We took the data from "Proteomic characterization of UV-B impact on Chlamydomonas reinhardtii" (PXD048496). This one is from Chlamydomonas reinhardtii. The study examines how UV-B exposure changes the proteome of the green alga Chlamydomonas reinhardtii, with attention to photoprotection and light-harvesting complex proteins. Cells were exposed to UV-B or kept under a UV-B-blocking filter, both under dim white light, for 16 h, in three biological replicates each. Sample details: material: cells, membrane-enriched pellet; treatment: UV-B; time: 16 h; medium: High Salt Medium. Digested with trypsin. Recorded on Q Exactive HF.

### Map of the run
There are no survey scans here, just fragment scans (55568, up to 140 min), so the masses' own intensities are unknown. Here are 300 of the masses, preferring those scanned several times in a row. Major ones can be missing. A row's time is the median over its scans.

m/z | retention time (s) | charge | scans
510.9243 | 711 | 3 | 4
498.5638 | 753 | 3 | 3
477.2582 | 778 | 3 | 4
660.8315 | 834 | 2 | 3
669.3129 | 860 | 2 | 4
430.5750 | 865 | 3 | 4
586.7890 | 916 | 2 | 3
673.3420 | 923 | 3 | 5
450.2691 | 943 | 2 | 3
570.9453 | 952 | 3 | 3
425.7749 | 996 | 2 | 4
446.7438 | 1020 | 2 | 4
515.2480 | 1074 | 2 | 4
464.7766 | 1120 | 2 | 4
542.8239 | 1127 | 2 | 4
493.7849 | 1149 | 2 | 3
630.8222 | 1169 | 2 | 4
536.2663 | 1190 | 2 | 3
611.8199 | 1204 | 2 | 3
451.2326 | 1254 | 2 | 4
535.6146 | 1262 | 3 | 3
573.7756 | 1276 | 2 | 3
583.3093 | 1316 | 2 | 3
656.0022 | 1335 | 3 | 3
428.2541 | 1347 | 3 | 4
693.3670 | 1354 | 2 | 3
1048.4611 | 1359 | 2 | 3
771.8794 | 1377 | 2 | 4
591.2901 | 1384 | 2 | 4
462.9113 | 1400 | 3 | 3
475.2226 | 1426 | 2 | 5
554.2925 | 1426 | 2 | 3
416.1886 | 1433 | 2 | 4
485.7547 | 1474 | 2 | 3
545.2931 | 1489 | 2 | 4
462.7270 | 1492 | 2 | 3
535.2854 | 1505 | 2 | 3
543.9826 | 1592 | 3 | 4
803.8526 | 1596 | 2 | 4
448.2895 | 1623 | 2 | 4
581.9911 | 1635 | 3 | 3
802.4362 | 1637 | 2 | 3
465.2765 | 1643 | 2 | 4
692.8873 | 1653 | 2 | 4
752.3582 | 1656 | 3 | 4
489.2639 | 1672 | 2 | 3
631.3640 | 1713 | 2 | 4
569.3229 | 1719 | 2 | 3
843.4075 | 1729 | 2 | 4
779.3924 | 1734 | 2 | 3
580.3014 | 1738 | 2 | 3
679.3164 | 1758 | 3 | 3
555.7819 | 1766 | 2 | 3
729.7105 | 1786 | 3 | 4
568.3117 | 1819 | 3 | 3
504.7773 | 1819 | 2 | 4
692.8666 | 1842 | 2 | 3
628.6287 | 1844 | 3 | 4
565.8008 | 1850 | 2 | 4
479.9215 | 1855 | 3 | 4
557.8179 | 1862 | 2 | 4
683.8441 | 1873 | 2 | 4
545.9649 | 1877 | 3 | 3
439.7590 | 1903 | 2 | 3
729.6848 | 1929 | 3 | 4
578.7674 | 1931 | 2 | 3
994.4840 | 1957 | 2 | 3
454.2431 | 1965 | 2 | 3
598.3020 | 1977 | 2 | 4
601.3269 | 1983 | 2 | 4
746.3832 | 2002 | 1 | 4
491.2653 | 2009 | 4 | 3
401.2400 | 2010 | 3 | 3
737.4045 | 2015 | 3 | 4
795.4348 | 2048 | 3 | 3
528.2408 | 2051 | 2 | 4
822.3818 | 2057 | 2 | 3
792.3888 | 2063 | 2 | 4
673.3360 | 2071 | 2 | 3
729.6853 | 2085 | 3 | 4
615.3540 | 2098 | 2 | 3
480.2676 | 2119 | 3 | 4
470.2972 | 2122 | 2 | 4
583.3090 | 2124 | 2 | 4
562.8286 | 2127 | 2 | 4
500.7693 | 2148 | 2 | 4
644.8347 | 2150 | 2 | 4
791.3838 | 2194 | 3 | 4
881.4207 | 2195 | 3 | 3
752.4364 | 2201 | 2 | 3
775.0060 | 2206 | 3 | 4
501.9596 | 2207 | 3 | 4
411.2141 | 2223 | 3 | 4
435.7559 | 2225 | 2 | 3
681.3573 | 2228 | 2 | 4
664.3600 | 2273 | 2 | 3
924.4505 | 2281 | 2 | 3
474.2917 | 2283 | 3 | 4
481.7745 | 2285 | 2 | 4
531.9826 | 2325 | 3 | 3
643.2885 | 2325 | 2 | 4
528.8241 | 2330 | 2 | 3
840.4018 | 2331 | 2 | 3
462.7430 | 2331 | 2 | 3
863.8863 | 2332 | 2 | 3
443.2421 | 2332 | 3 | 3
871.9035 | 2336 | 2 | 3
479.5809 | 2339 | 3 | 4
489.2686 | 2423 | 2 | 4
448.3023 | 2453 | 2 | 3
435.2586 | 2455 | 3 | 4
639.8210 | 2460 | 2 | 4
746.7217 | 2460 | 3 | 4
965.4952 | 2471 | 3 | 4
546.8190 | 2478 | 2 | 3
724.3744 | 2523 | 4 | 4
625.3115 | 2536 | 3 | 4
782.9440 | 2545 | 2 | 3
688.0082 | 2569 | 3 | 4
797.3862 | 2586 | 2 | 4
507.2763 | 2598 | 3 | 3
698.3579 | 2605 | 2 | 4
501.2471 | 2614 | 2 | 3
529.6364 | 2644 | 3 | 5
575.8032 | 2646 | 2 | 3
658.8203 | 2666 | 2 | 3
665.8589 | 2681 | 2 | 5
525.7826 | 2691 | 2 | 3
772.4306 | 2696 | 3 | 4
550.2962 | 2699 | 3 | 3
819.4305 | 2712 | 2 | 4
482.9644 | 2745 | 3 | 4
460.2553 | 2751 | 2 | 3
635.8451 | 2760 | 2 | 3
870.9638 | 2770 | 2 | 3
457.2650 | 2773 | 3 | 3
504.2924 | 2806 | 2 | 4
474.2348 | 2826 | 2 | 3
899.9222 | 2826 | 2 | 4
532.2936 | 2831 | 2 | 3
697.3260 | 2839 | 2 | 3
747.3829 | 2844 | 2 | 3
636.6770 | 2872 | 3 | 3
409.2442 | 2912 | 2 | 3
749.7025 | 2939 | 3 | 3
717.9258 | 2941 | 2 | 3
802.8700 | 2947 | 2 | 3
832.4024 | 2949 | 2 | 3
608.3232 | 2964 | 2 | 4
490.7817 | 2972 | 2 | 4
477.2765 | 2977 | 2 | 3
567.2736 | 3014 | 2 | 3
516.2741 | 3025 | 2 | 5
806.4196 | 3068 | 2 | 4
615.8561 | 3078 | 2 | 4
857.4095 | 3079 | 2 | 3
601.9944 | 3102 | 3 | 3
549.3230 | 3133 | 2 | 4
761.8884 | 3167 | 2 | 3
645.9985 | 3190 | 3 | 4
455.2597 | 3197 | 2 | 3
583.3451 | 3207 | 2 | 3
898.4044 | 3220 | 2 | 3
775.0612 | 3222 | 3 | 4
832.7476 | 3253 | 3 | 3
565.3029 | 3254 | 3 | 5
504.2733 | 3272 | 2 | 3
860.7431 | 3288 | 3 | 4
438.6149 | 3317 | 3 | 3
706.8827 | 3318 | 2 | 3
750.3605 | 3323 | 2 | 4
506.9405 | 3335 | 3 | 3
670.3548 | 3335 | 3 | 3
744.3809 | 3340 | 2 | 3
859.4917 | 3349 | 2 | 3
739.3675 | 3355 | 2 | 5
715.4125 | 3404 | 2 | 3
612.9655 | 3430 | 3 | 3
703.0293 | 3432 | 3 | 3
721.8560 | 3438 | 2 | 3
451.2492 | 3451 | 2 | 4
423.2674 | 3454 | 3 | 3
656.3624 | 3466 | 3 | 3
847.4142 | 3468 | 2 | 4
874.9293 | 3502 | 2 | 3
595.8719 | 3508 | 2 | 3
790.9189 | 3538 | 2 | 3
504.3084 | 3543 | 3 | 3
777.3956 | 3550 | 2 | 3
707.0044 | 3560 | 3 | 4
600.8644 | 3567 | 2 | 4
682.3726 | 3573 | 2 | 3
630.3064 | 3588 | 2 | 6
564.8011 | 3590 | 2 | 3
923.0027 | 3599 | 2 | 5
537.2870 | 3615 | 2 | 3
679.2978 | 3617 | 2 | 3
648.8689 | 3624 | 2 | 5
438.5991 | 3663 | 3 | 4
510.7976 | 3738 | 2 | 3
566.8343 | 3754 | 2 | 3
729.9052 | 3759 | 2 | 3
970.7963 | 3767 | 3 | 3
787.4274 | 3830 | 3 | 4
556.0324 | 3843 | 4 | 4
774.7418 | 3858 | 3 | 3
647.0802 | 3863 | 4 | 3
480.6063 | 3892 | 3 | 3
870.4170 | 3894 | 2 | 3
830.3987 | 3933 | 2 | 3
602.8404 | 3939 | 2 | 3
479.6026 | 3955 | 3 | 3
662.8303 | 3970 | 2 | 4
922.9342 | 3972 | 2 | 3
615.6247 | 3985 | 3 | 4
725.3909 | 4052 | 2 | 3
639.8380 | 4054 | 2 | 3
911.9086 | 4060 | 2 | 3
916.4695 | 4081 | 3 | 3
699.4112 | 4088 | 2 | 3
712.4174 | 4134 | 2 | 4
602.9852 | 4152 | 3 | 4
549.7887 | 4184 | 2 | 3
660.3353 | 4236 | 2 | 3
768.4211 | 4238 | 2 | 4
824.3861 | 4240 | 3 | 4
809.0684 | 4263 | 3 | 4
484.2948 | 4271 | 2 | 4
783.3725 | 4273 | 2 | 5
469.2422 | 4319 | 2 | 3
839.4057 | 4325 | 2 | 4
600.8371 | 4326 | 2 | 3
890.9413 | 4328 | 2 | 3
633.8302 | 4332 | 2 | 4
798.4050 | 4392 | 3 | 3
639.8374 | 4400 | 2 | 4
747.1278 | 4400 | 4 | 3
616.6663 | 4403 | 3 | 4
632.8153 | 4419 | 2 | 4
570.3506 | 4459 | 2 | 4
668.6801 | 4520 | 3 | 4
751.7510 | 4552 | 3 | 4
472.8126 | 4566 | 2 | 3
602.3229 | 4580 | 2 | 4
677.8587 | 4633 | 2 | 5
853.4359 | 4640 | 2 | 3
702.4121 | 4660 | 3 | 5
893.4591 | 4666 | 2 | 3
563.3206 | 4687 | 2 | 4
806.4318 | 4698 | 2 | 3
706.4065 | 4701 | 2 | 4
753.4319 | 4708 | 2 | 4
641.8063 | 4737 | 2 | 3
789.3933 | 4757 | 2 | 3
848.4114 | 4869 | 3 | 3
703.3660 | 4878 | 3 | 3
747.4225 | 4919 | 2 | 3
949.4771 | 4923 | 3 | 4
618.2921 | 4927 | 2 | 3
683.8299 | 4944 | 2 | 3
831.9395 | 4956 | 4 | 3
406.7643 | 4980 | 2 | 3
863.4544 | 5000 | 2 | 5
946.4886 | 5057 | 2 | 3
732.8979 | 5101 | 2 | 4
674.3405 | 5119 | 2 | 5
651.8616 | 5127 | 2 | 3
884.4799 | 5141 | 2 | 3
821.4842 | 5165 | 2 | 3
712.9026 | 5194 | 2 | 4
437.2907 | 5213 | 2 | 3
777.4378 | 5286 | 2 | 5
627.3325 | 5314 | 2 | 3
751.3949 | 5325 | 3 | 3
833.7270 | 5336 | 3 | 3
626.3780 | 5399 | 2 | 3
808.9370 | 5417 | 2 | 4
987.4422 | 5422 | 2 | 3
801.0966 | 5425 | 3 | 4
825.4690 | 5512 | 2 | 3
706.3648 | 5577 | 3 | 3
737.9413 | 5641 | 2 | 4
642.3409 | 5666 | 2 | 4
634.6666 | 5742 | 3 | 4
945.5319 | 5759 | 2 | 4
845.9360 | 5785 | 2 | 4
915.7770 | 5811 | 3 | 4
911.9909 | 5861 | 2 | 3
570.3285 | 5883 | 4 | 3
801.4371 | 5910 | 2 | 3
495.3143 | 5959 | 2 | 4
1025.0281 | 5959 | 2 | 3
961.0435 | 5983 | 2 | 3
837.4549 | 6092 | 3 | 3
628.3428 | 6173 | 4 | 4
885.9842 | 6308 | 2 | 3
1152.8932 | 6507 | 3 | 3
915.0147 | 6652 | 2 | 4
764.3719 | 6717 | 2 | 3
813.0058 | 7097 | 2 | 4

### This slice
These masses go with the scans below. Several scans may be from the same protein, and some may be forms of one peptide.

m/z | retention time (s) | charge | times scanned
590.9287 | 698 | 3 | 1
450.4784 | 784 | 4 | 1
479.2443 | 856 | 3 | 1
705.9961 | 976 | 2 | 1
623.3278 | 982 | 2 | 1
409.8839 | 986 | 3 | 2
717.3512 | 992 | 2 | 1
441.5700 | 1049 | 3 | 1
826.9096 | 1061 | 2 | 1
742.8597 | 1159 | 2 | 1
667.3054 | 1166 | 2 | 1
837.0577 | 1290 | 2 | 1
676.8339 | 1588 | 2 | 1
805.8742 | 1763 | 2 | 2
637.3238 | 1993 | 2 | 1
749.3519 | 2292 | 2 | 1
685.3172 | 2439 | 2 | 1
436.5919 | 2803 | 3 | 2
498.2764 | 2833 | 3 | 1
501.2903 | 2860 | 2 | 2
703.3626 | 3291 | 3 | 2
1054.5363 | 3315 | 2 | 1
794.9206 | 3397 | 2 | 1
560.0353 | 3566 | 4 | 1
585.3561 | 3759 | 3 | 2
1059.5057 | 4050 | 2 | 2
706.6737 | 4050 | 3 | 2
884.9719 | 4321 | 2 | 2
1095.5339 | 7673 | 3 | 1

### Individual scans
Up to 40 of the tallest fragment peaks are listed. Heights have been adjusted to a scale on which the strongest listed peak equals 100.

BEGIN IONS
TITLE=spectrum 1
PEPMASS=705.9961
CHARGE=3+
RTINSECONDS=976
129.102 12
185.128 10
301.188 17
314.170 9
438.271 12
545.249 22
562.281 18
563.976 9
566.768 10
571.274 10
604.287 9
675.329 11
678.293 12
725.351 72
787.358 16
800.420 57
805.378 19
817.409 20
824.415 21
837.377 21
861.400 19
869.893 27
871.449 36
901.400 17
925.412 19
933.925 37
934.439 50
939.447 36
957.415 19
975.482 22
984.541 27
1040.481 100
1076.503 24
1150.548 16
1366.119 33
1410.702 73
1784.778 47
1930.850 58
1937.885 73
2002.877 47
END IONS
Best candidate: LAEQAERYDEM[Oxidation]VEEMKK via the M+1 peak (0.40); alternatively LAEQAERYDEMVEEM[Oxidation]KK via the M+1 peak (0.35)
From: 14-3-3-like protein (P52908), if the peptide is right
Fragment assignments (best match): 1937.89 -> y16-CH4SO; 1930.85 -> y15; 1784.78 -> y14-NH3; 1076.50 -> b9; 975.48 -> y8-CH4SO; 837.38 -> y13++; 957.42 -> y15-NH3++; 805.38 -> y13-CH4SO++; 901.40 -> y14++; 129.10 -> y1-H2O; 185.13 -> b2; 314.17 -> b3

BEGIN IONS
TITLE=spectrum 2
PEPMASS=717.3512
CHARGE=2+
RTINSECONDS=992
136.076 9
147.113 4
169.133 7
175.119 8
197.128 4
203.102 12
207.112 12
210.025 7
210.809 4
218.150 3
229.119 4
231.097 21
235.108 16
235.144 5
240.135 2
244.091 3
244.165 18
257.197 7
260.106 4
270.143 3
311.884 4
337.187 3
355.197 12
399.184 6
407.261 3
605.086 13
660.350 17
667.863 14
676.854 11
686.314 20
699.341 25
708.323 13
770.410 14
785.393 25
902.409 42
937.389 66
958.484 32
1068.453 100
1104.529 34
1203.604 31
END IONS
Best candidate: TEVEESVTSVEPK (0.90)
From: Protein kinase domain-containing protein (CHLRE_03g164900v5, A0A2K3DWM7)
Fragment assignments: 1104.53 -> y10; 958.48 -> y9-NH3; 1203.60 -> y11; 231.10 -> b2; 244.17 -> y2; 660.35 -> y6; 203.10 -> a2; 355.20 -> y3-H2O; 147.11 -> y1

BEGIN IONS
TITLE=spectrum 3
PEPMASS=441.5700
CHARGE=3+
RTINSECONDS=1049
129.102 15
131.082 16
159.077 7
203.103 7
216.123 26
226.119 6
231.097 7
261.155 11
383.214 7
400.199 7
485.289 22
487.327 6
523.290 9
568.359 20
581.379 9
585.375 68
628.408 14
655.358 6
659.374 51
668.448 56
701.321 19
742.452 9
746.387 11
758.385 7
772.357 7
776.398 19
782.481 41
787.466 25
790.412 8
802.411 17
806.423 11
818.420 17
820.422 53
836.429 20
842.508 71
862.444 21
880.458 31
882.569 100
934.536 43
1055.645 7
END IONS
Best candidate: SATEFKGDLLNK (0.99)
From: Uncharacterized protein (CHLRE_06g264350v5, A8HWZ6)
Fragment assignments: 659.37 -> y6; 934.54 -> y8; 787.47 -> y7; 131.08 -> y2++; 129.10 -> y1-H2O; 261.16 -> y2; 523.29 -> y9-H2O++; 159.08 -> b2; 487.33 -> y4

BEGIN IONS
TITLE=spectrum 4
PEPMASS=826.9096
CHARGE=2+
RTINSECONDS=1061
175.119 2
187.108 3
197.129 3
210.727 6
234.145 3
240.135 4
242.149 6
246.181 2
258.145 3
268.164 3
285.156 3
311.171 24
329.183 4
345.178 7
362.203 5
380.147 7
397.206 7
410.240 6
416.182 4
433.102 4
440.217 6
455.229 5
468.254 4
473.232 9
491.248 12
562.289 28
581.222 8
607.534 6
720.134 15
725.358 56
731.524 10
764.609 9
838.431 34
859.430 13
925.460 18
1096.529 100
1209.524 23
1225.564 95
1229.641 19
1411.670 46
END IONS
Best candidate: AAVSVEGNSIYAEQSK (0.99)
From: Protein arginine N-methyltransferase domain-containing protein (CHLRE_12g558100v5, A8JGX5)
Fragment assignments: 1096.53 -> y10; 1225.56 -> y11; 725.36 -> y6; 1411.67 -> y13; 838.43 -> y7; 562.29 -> y5; 311.17 -> b4-H2O; 925.46 -> y8; 491.25 -> y4; 473.23 -> y4-H2O; 345.18 -> y3-NH3; 410.24 -> b5-H2O; 242.15 -> b3; 362.20 -> y3; 329.18 -> b4; 240.14 -> AVS-H2O internal; 234.15 -> y2; 187.11 -> VS internal; 258.15 -> AVS internal

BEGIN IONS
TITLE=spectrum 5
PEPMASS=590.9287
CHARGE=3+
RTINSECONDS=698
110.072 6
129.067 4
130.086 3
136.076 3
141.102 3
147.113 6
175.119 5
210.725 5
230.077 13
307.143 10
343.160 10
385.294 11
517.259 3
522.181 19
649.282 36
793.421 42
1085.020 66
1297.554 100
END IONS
Best candidate: INDMPDDEKDKYC[Carbamidomethyl]K (0.90)
From: Obg-like ATPase 1 (CHLRE_02g104900v5, A8I495)
Fragment assignments: 649.28 -> y10++; 230.08 -> ND internal; 343.16 -> b3; 307.14 -> y2; 147.11 -> y1; 136.08 -> Imm-Y; 130.09 -> y1-NH3

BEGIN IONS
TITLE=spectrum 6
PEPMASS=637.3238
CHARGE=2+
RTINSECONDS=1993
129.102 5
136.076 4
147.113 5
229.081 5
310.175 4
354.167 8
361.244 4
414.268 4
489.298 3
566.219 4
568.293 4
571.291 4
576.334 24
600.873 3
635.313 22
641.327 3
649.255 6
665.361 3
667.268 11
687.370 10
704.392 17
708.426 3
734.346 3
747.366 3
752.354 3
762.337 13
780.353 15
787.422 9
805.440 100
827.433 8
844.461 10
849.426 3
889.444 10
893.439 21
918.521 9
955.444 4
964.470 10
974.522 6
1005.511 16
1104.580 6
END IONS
Best candidate: [Formyl]-EAAEHTLLAYK (0.90)
From: 14-3-3-like protein (P52908)
Fragment assignments: 893.44 -> b8; 780.35 -> b7; 762.34 -> b7-H2O; 667.27 -> b6; 964.47 -> b9; 974.52 -> y8; 649.26 -> b6-H2O; 147.11 -> y1; 229.08 -> b2; 129.10 -> y1-H2O; 566.22 -> b5; 136.08 -> Imm-Y; 310.18 -> y2; 752.35 -> a7; 708.43 -> y6

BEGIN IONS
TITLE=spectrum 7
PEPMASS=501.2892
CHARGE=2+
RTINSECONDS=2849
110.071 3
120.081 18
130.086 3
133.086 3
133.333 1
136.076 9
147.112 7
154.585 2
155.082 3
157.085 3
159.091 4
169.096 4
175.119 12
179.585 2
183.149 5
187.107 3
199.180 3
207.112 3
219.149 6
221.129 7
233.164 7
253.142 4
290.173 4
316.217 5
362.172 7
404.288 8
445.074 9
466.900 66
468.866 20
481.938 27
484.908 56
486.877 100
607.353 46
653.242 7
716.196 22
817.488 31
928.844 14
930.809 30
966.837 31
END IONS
Best candidate: none found

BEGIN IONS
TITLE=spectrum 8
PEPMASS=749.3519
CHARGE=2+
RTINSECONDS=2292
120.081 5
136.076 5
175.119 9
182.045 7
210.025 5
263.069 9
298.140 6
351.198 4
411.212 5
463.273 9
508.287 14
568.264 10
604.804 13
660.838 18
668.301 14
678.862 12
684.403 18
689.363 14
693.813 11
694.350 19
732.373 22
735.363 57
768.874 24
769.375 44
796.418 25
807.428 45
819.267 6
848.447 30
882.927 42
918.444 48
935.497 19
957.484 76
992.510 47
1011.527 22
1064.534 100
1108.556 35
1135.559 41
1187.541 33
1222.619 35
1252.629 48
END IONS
Best candidate: AGM[Oxidation]SAEQIADFVSR (0.99)
From: Uncharacterized protein (CHLRE_12g542300v5, A0A2K3D6U6)
Fragment assignments: 1064.53 -> y9; 807.43 -> y7; 1135.56 -> y10; 1222.62 -> y11; 935.50 -> y8; 694.35 -> y6; 508.29 -> y4; 175.12 -> y1; 120.08 -> Imm-F

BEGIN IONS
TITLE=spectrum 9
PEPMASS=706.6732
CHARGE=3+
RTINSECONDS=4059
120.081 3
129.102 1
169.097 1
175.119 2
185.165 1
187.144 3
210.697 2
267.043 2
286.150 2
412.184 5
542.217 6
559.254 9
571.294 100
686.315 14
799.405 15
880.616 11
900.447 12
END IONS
Best candidate: VGVPAENFPFC[Carbamidomethyl]TIDPNNAR (0.90)
From: Obg-like ATPase 1 (CHLRE_02g104900v5, A8I495)
Fragment assignments: 571.29 -> y5; 799.41 -> y7; 686.32 -> y6; 900.45 -> y8; 559.25 -> PAENF internal; 412.18 -> PAEN internal; 120.08 -> Imm-F; 175.12 -> y1; 286.15 -> y5++; 129.10 -> a2; 169.10 -> PA internal

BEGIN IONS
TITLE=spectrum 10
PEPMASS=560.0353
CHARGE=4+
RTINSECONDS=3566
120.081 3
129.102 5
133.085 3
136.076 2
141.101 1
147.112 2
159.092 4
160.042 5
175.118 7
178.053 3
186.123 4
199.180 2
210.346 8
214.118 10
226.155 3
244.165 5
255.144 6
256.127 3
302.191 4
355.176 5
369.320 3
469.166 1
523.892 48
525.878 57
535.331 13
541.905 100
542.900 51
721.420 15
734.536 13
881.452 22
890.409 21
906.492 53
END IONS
Best candidate: VNVPDDRFNWLC[Carbamidomethyl]SVYKPK (0.90)
From: Obg-like ATPase 1 (CHLRE_02g104900v5, A8I495)
Fragment assignments: 881.45 -> y7; 721.42 -> y6; 214.12 -> b2; 129.10 -> y1-H2O; 244.17 -> y2; 186.12 -> a2; 159.09 -> Imm-W; 120.08 -> Imm-F; 226.16 -> y2-H2O; 136.08 -> Imm-Y; 147.11 -> y1

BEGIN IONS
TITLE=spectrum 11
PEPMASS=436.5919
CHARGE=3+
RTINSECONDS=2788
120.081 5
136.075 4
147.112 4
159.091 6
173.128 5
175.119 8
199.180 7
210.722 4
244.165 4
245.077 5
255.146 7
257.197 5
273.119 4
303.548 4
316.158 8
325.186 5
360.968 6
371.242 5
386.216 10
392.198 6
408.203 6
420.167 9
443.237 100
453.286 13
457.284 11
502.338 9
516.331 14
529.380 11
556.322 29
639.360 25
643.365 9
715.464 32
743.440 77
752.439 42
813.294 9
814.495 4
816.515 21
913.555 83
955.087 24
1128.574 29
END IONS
Best candidate: KPNLWLLGGGPR (0.99)
From: Uncharacterized protein (CHLRE_09g402100v5, A8J1J3)
Fragment assignments: 443.24 -> y5; 752.44 -> b6; 556.32 -> y6; 639.36 -> b5; 453.29 -> b4; 386.22 -> y4; 175.12 -> y1; 255.15 -> y2-NH3; 159.09 -> Imm-W; 325.19 -> PNL internal

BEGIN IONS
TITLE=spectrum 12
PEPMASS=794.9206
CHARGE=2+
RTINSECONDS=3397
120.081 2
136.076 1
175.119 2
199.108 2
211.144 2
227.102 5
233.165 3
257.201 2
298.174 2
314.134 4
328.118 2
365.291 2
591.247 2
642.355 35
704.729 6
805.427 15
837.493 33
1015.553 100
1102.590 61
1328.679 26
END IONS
Best candidate: FLPESPLYPEVAAR (0.90)
From: Uncharacterized protein (CHLRE_07g340850v5, A8ITR3)
Fragment assignments: 1015.55 -> y9; 1102.59 -> y10; 642.36 -> y6; 1328.68 -> y12; 805.43 -> y7; 227.10 -> PE internal; 314.13 -> PES internal; 233.17 -> a2; 175.12 -> y1; 199.11 -> PE-CO internal; 298.17 -> SPL internal; 120.08 -> Imm-F; 211.14 -> LP internal; 136.08 -> Imm-Y

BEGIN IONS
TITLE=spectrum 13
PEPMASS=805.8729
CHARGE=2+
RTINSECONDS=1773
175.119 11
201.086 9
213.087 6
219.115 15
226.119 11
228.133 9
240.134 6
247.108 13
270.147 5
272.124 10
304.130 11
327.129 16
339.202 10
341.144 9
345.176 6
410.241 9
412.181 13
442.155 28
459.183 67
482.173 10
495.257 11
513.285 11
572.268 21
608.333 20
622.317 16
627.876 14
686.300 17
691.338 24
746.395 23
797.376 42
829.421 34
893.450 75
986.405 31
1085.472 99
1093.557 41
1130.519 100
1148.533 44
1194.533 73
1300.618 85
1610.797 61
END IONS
Best candidate: M[Oxidation]VGIGEDM[Oxidation]SELIER (0.90)
From: Uncharacterized protein (CHLRE_17g705900v5, A8IRD3)
Fragment assignments: 893.45 -> y7; 1194.53 -> y10; 797.38 -> precursor-NH3++; 746.40 -> y6; 219.12 -> a2; 247.11 -> b2; 175.12 -> y1; 304.13 -> b3; 228.13 -> GIG internal; 410.24 -> b5-CH4SO; 240.13 -> b3-CH4SO

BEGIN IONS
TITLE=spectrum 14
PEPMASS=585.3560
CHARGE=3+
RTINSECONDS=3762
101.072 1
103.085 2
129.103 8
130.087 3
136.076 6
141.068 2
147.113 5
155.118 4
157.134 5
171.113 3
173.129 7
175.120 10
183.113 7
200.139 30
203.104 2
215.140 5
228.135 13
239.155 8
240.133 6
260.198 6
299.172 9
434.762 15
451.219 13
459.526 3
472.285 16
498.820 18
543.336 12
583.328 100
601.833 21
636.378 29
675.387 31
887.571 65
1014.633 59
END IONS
Best candidate: NLAALTGVQAAATLAIKK (0.90)
From: Uncharacterized protein (CHLRE_03g183100v5, A8JH77)
Fragment assignments: 1014.63 -> y10; 200.14 -> a2; 498.82 -> y10-H2O++; 228.14 -> b2; 299.17 -> b3; 129.10 -> y1-H2O; 147.11 -> y1; 130.09 -> y1-NH3; 101.07 -> Imm-Q

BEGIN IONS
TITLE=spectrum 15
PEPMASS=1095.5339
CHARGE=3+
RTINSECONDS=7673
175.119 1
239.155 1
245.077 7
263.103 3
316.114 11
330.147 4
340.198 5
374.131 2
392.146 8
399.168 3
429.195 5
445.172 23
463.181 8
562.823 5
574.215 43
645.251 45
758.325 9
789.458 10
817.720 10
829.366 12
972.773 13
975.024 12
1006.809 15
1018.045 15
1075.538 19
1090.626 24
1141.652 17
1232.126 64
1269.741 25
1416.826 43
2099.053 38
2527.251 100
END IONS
Best candidate: [Gln->pyro-Glu]-QAFDEAIAELDSLGEESYKDSTLIM[Oxidation]QLLR (0.90)
From: 14-3-3-like protein (P52908)
Fragment assignments: 2527.25 -> y22; 645.25 -> b6; 574.22 -> b5; 2099.05 -> y18; 1269.74 -> y11-CH4SO; 1090.63 -> y9; 445.17 -> b4; 1141.65 -> y10-CH4SO; 829.37 -> b8; 316.11 -> DEA internal; 789.46 -> y6; 758.33 -> b7; 463.18 -> AFDE internal; 392.15 -> FDE internal; 245.08 -> DE internal; 429.20 -> DEAI internal; 330.15 -> b3; 263.10 -> FD internal; 374.13 -> FDE-H2O internal; 175.12 -> y1

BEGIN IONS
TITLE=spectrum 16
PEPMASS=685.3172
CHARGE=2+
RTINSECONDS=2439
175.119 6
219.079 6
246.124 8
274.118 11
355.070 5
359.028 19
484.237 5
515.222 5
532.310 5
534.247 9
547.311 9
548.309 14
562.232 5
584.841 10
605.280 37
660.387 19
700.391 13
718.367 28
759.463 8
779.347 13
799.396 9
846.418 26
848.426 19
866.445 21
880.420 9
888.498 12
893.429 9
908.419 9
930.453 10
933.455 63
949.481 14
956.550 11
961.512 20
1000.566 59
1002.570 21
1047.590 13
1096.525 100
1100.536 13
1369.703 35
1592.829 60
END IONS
Best candidate: SWYSQLAAQC[Carbamidomethyl]R (0.99)
From: Uncharacterized protein (CHLRE_16g691450v5, A0A2K3CSK3)
Fragment assignments: 1096.53 -> y9; 933.46 -> y8; 605.28 -> y5; 718.37 -> y6; 846.42 -> y7; 274.12 -> b2; 534.25 -> y4; 246.12 -> a2; 175.12 -> y1

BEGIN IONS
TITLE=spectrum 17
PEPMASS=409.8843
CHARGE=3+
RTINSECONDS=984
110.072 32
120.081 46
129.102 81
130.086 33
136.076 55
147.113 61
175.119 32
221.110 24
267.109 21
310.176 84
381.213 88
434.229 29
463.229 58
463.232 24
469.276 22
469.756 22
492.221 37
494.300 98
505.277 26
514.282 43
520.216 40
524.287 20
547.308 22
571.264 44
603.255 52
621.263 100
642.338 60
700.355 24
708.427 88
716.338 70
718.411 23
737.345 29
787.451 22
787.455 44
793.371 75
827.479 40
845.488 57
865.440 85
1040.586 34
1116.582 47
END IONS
Relative to scan 6, the neutral mass is about 46.00 Da lighter. The peaks in common include scan 6's y1, y2 and y6. Moved by the same mass: scan 6's b5 to 520.22, b6 to 621.26.
Best candidate: EAAE[Dehydrated]HTLLAYK (0.80); alternatively E[Dehydrated]AAEHTLLAYK (0.05)
From: 14-3-3-like protein (P52908)
Fragment assignments (best match): 621.26 -> b6; 494.30 -> y4; 381.21 -> y3; 708.43 -> y6; 310.18 -> y2; 129.10 -> y1-H2O; 716.34 -> b7-H2O; 147.11 -> y1; 463.23 -> E[Dehydrated]HTL internal; 845.49 -> y7; 136.08 -> Imm-Y; 603.26 -> b6-H2O; 514.28 -> y9++; 520.22 -> b5; 827.48 -> y7-H2O; 492.22 -> a5; 130.09 -> y1-NH3; 110.07 -> Imm-H; 505.28 -> y9-H2O++; 469.76 -> y8-H2O++

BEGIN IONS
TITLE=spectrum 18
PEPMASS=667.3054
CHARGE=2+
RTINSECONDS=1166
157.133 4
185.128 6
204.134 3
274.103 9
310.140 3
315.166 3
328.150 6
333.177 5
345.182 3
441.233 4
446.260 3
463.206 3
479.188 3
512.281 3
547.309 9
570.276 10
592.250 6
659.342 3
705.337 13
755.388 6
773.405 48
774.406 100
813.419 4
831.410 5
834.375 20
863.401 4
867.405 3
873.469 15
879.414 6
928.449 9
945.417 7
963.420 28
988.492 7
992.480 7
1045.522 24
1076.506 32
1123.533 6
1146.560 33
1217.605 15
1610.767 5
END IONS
Best candidate: EQLEELEC[Carbamidomethyl]AGR (0.99)
From: Obg-like ATPase 1 (CHLRE_02g104900v5, A8I495)
Fragment assignments: 1076.51 -> y9; 963.42 -> y8; 834.38 -> y7; 705.34 -> y6; 945.42 -> y8-H2O; 592.25 -> y5; 463.21 -> y4

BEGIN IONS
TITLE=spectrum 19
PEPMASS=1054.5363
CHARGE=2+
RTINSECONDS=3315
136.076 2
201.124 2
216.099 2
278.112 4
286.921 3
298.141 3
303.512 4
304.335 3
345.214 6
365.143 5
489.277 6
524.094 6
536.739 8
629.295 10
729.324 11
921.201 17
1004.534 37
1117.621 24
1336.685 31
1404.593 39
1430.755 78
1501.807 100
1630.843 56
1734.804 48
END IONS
Best candidate: YNSLEAGQQLTDVTVSVAGR (0.90)
From: Lysine--tRNA ligase (CHLRE_03g160500v5, A8J7C8)
Fragment assignments: 1501.81 -> y15; 1430.76 -> y14; 1630.84 -> y16; 1004.53 -> y10; 1117.62 -> y11; 489.28 -> y5; 365.14 -> b3; 278.11 -> b2; 201.12 -> SL internal; 136.08 -> Imm-Y

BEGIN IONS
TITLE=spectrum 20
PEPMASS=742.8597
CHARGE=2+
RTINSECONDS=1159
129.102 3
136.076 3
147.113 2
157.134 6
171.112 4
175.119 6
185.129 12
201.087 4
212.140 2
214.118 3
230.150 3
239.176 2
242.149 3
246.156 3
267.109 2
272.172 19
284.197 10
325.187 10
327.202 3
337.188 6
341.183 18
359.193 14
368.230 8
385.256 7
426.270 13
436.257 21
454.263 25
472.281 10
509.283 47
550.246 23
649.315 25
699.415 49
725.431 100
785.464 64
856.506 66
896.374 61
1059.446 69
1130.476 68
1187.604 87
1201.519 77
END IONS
Best candidate: ALVAAYSC[Carbamidomethyl]VGGDSSK (0.99)
From: Uncharacterized protein (CHLRE_16g691450v5, A0A2K3CSK3)
Fragment assignments: 1201.52 -> y12; 1059.45 -> y10; 1130.48 -> y11; 896.37 -> y9; 649.32 -> y7; 550.25 -> y6; 426.27 -> b5; 185.13 -> b2; 284.20 -> b3; 157.13 -> a2; 242.15 -> VAA internal; 136.08 -> Imm-Y; 214.12 -> VGG internal; 129.10 -> y1-H2O; 147.11 -> y1

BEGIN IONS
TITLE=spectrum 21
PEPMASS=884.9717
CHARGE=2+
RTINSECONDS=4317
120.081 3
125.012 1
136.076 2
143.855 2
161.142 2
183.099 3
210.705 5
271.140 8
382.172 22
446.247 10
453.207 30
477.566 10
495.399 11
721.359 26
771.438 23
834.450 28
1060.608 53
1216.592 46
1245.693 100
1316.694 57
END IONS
Best candidate: [Gln->pyro-Glu]-QAAQAAGQLLLNAPTYR (0.90)
From: Ubiquitin carboxyl-terminal hydrolase (CHLRE_02g080350v5, A0A2K3E0J5)
Fragment assignments: 1245.69 -> y11; 1060.61 -> y9; 453.21 -> b5; 834.45 -> y7; 721.36 -> y6; 382.17 -> b4; 271.14 -> AAQ internal; 136.08 -> Imm-Y

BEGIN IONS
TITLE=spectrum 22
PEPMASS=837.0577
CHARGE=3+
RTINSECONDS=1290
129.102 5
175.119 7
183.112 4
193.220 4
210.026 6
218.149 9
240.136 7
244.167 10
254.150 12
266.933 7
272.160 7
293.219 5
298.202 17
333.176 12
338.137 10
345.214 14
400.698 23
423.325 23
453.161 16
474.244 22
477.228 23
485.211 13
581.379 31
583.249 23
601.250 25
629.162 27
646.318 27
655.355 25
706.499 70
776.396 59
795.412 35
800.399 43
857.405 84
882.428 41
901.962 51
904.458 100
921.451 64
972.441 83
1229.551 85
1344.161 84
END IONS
Best candidate: NQTADAPLAAAGGAADAADGPGGGGAADAK (0.90)
From: Protease Do-like PDZ domain-containing protein (CHLRE_13g579901v5, A0A2K3D0A8)
Fragment assignments: 1229.55 -> y15; 857.41 -> y11; 972.44 -> y12; 800.40 -> y10; 882.43 -> b9; 646.32 -> y8; 601.25 -> b6; 583.25 -> b6-H2O; 400.70 -> y10++; 333.18 -> y3; 218.15 -> y2; 129.10 -> y1-H2O

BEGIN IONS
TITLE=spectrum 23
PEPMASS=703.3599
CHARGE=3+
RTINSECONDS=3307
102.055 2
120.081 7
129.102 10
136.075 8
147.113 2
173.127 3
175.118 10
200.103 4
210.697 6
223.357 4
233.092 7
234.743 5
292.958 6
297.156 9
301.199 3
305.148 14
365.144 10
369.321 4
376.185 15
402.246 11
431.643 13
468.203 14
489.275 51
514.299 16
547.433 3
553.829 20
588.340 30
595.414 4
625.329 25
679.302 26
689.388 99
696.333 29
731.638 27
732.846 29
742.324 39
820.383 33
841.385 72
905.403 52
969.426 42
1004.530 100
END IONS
Same neutral mass as scan 19, at another charge and at about the same time. The peaks in common include scan 19's b3, y5 and y10.
Best candidate: YNSLEAGQQLTDVTVSVAGR (0.90)
From: Lysine--tRNA ligase (CHLRE_03g160500v5, A8J7C8)
Fragment assignments: 1004.53 -> y10; 689.39 -> y7; 489.28 -> y5; 588.34 -> y6; 402.25 -> y4; 365.14 -> b3; 175.12 -> y1; 136.08 -> Imm-Y; 102.06 -> Imm-E

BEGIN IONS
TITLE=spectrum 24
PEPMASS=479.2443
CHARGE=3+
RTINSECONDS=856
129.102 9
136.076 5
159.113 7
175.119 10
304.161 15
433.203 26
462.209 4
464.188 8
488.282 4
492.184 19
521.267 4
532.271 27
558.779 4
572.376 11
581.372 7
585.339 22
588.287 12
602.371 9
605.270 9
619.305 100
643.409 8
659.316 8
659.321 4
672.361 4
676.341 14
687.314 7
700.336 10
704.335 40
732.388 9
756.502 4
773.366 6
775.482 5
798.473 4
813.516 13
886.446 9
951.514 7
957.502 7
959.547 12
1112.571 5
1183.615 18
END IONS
Best candidate: LVHD[Dehydrated]QELSVEER (0.70); alternatively LVHDQE[Dehydrated]LSVEER (0.15)
From: 14-3-3-like protein (P52908)
Fragment assignments (best match): 619.31 -> y5; 704.34 -> b6; 532.27 -> y4; 433.20 -> y3; 492.18 -> HD[Dehydrated]QE internal; 304.16 -> y2; 676.34 -> a6; 175.12 -> y1; 886.45 -> b8-H2O; 732.39 -> y6; 687.31 -> b6-NH3; 462.21 -> VHD[Dehydrated]Q internal

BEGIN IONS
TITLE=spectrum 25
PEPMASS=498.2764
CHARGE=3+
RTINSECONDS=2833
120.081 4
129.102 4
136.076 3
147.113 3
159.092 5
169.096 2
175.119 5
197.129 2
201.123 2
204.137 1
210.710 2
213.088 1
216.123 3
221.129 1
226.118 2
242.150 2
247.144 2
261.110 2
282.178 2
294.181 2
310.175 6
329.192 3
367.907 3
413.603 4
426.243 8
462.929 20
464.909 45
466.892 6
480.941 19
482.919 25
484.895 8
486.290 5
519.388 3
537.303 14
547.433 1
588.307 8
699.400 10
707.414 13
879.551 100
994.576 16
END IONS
Best candidate: KTIQWEGLGGLYK (0.90)
From: Mitochondrial carrier protein (CHLRE_06g295400v5, A0A2K3DQJ3)
Fragment assignments: 537.30 -> y5; 707.41 -> y7; 310.18 -> y2; 159.09 -> Imm-W; 129.10 -> y1-H2O; 329.19 -> b5++; 147.11 -> y1; 136.08 -> Imm-Y

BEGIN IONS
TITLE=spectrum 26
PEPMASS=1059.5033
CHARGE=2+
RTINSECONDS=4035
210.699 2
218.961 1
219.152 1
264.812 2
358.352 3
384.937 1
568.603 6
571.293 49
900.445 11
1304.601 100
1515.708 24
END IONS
Best candidate: VGVPAENFPFC[Carbamidomethyl]TIDPNNAR (0.60)
From: Obg-like ATPase 1 (CHLRE_02g104900v5, A8I495), if the peptide is right
Fragment assignments: 1304.60 -> y11; 571.29 -> y5; 900.45 -> y8

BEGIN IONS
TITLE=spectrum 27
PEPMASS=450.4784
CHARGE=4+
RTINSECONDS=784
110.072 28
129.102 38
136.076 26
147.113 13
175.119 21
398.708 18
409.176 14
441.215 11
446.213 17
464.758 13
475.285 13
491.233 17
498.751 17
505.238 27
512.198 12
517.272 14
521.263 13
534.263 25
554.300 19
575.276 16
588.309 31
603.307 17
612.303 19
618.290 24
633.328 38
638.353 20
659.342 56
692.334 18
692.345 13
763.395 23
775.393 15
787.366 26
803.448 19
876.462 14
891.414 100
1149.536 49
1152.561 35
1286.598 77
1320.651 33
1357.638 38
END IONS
Best candidate: ILTNAHC[Carbamidomethyl]VDHYTQVK (0.99)
From: Protease Do-like PDZ domain-containing protein (CHLRE_13g579901v5, A0A2K3D0A8)
Fragment assignments: 1286.60 -> y10; 1149.54 -> y9; 633.33 -> b6-NH3; 129.10 -> y1-H2O; 1357.64 -> y11; 110.07 -> Imm-H; 136.08 -> Imm-Y; 638.35 -> y5; 446.21 -> precursor-NH3++++; 491.23 -> y12+++; 575.28 -> y9++; 147.11 -> y1; 475.29 -> y4

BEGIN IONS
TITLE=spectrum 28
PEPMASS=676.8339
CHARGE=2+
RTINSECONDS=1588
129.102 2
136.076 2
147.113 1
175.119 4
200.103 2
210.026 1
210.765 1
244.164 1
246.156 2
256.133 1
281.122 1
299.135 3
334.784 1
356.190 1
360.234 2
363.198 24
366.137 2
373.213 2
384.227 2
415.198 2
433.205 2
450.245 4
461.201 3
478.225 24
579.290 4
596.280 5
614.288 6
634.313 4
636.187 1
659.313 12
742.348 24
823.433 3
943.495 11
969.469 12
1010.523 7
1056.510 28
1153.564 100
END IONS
Best candidate: AQPSNIYEFGAR (0.99)
From: EF-hand domain-containing protein (CHLRE_07g347050v5, A0A2K3DL29)
Fragment assignments: 1153.56 -> y10; 1056.51 -> y9; 742.35 -> y6; 969.47 -> y8; 579.29 -> y5; 450.25 -> y4; 175.12 -> y1; 299.14 -> PSN internal; 200.10 -> b2; 136.08 -> Imm-Y; 246.16 -> y2; 281.12 -> PSN-H2O internal

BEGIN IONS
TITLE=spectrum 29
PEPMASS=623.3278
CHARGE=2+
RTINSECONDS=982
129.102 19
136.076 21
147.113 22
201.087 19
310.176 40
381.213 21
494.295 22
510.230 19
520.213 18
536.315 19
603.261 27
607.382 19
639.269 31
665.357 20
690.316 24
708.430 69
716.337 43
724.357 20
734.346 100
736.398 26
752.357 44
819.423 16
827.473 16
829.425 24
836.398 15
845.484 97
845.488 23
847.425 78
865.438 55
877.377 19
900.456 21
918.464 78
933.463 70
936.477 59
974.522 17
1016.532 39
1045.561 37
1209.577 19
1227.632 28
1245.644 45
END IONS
Relative to scan 6, this peptide measures about 27.99 Da lighter. The peaks in common include scan 6's y1, y2, y6 and y8. Shifted by that mass: scan 6's b2 to 201.09, b6 to 639.27, b7 to 752.36, b8 to 865.44, b9 to 936.48.
Best candidate: EAAEHTLLAYK (0.99)
From: 14-3-3-like protein (P52908)
Fragment assignments: 734.35 -> b7-H2O; 918.46 -> b9-H2O; 847.43 -> b8-H2O; 708.43 -> y6; 936.48 -> b9; 865.44 -> b8; 1245.64 -> precursor; 752.36 -> b7; 310.18 -> y2; 1045.56 -> y9; 639.27 -> b6; 845.49 -> y7; 147.11 -> y1; 494.30 -> y4; 136.08 -> Imm-Y; 381.21 -> y3; 724.36 -> a7; 607.38 -> y5; 201.09 -> b2; 129.10 -> y1-H2O; 520.21 -> b5-H2O; 974.52 -> y8; 827.47 -> y7-H2O

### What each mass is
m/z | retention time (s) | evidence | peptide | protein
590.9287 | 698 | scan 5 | INDMPDDEKDKYC[Carbamidomethyl]K | Obg-like ATPase 1 (A8I495)
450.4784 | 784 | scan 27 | ILTNAHC[Carbamidomethyl]VDHYTQVK | Protease Do-like PDZ domain-containing protein (A0A2K3D0A8)
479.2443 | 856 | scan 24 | LVHD[Dehydrated]QELSVEER (site uncertain) | 14-3-3-like protein (P52908)
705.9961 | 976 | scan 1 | LAEQAERYDEM[Oxidation]VEEMKK via the M+1 peak (only a guess) | 14-3-3-like protein (P52908), if the peptide is right
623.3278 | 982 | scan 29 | EAAEHTLLAYK | 14-3-3-like protein (P52908)
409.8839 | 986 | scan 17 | EAAE[Dehydrated]HTLLAYK (site uncertain) | 14-3-3-like protein (P52908)
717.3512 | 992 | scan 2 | TEVEESVTSVEPK | Protein kinase domain-containing protein (A0A2K3DWM7)
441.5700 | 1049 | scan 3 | SATEFKGDLLNK | Uncharacterized protein (A8HWZ6)
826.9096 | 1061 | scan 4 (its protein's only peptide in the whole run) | AAVSVEGNSIYAEQSK | Protein arginine N-methyltransferase domain-containing protein (A8JGX5) (rests on one peptide)
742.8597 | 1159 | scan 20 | ALVAAYSC[Carbamidomethyl]VGGDSSK | Uncharacterized protein (A0A2K3CSK3)
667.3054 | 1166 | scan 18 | EQLEELEC[Carbamidomethyl]AGR | Obg-like ATPase 1 (A8I495)
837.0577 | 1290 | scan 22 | NQTADAPLAAAGGAADAADGPGGGGAADAK | Protease Do-like PDZ domain-containing protein (A0A2K3D0A8)
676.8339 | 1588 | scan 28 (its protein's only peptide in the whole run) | AQPSNIYEFGAR | EF-hand domain-containing protein (A0A2K3DL29) (rests on one peptide)
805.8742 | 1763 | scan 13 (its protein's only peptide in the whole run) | M[Oxidation]VGIGEDM[Oxidation]SELIER | Uncharacterized protein (A8IRD3) (rests on one peptide)
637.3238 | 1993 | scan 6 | [Formyl]-EAAEHTLLAYK | 14-3-3-like protein (P52908)
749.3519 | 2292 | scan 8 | AGM[Oxidation]SAEQIADFVSR | Uncharacterized protein (A0A2K3D6U6)
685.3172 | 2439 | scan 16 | SWYSQLAAQC[Carbamidomethyl]R | Uncharacterized protein (A0A2K3CSK3)
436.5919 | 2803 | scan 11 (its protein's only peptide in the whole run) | KPNLWLLGGGPR | Uncharacterized protein (A8J1J3) (rests on one peptide)
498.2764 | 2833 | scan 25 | KTIQWEGLGGLYK | Mitochondrial carrier protein (A0A2K3DQJ3)
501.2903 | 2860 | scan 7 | unknown | -
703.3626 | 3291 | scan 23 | YNSLEAGQQLTDVTVSVAGR | Lysine--tRNA ligase (A8J7C8)
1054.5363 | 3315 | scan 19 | YNSLEAGQQLTDVTVSVAGR | Lysine--tRNA ligase (A8J7C8)
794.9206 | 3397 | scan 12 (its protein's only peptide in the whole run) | FLPESPLYPEVAAR | Uncharacterized protein (A8ITR3) (rests on one peptide)
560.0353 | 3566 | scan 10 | VNVPDDRFNWLC[Carbamidomethyl]SVYKPK | Obg-like ATPase 1 (A8I495)
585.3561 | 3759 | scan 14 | NLAALTGVQAAATLAIKK | Uncharacterized protein (A8JH77)
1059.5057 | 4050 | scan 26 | VGVPAENFPFC[Carbamidomethyl]TIDPNNAR (uncertain) | Obg-like ATPase 1 (A8I495), if the peptide is right
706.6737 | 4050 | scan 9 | VGVPAENFPFC[Carbamidomethyl]TIDPNNAR | Obg-like ATPase 1 (A8I495)
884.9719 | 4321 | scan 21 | [Gln->pyro-Glu]-QAAQAAGQLLLNAPTYR | Ubiquitin carboxyl-terminal hydrolase (A0A2K3E0J5)
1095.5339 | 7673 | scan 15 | [Gln->pyro-Glu]-QAFDEAIAELDSLGEESYKDSTLIM[Oxidation]QLLR | 14-3-3-like protein (P52908)

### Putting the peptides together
- Scans 5, 9, 10 and 18: 4 peptides of Obg-like ATPase 1 (CHLRE_02g104900v5, A8I495). These scans cover residues 44-80, 177-187 and 267-280 of its 391 residues. Scan 26 may belong here too.
- Scans 6, 15, 17, 24 and 29: 3 peptides of 14-3-3-like protein (P52908). These scans cover residues 34-45, 146-156 and 200-228 of its 259 residues. Scan 1 may belong here too.
- Scans 16 and 20: 2 peptides of Uncharacterized protein (CHLRE_16g691450v5, A0A2K3CSK3). These scans cover residues 525-539 and 632-642 of its 680 residues.
- Scans 22 and 27: 2 peptides of Protease Do-like PDZ domain-containing protein (CHLRE_13g579901v5, A0A2K3D0A8). These scans cover residues 48-77 and 185-199 of its 680 residues.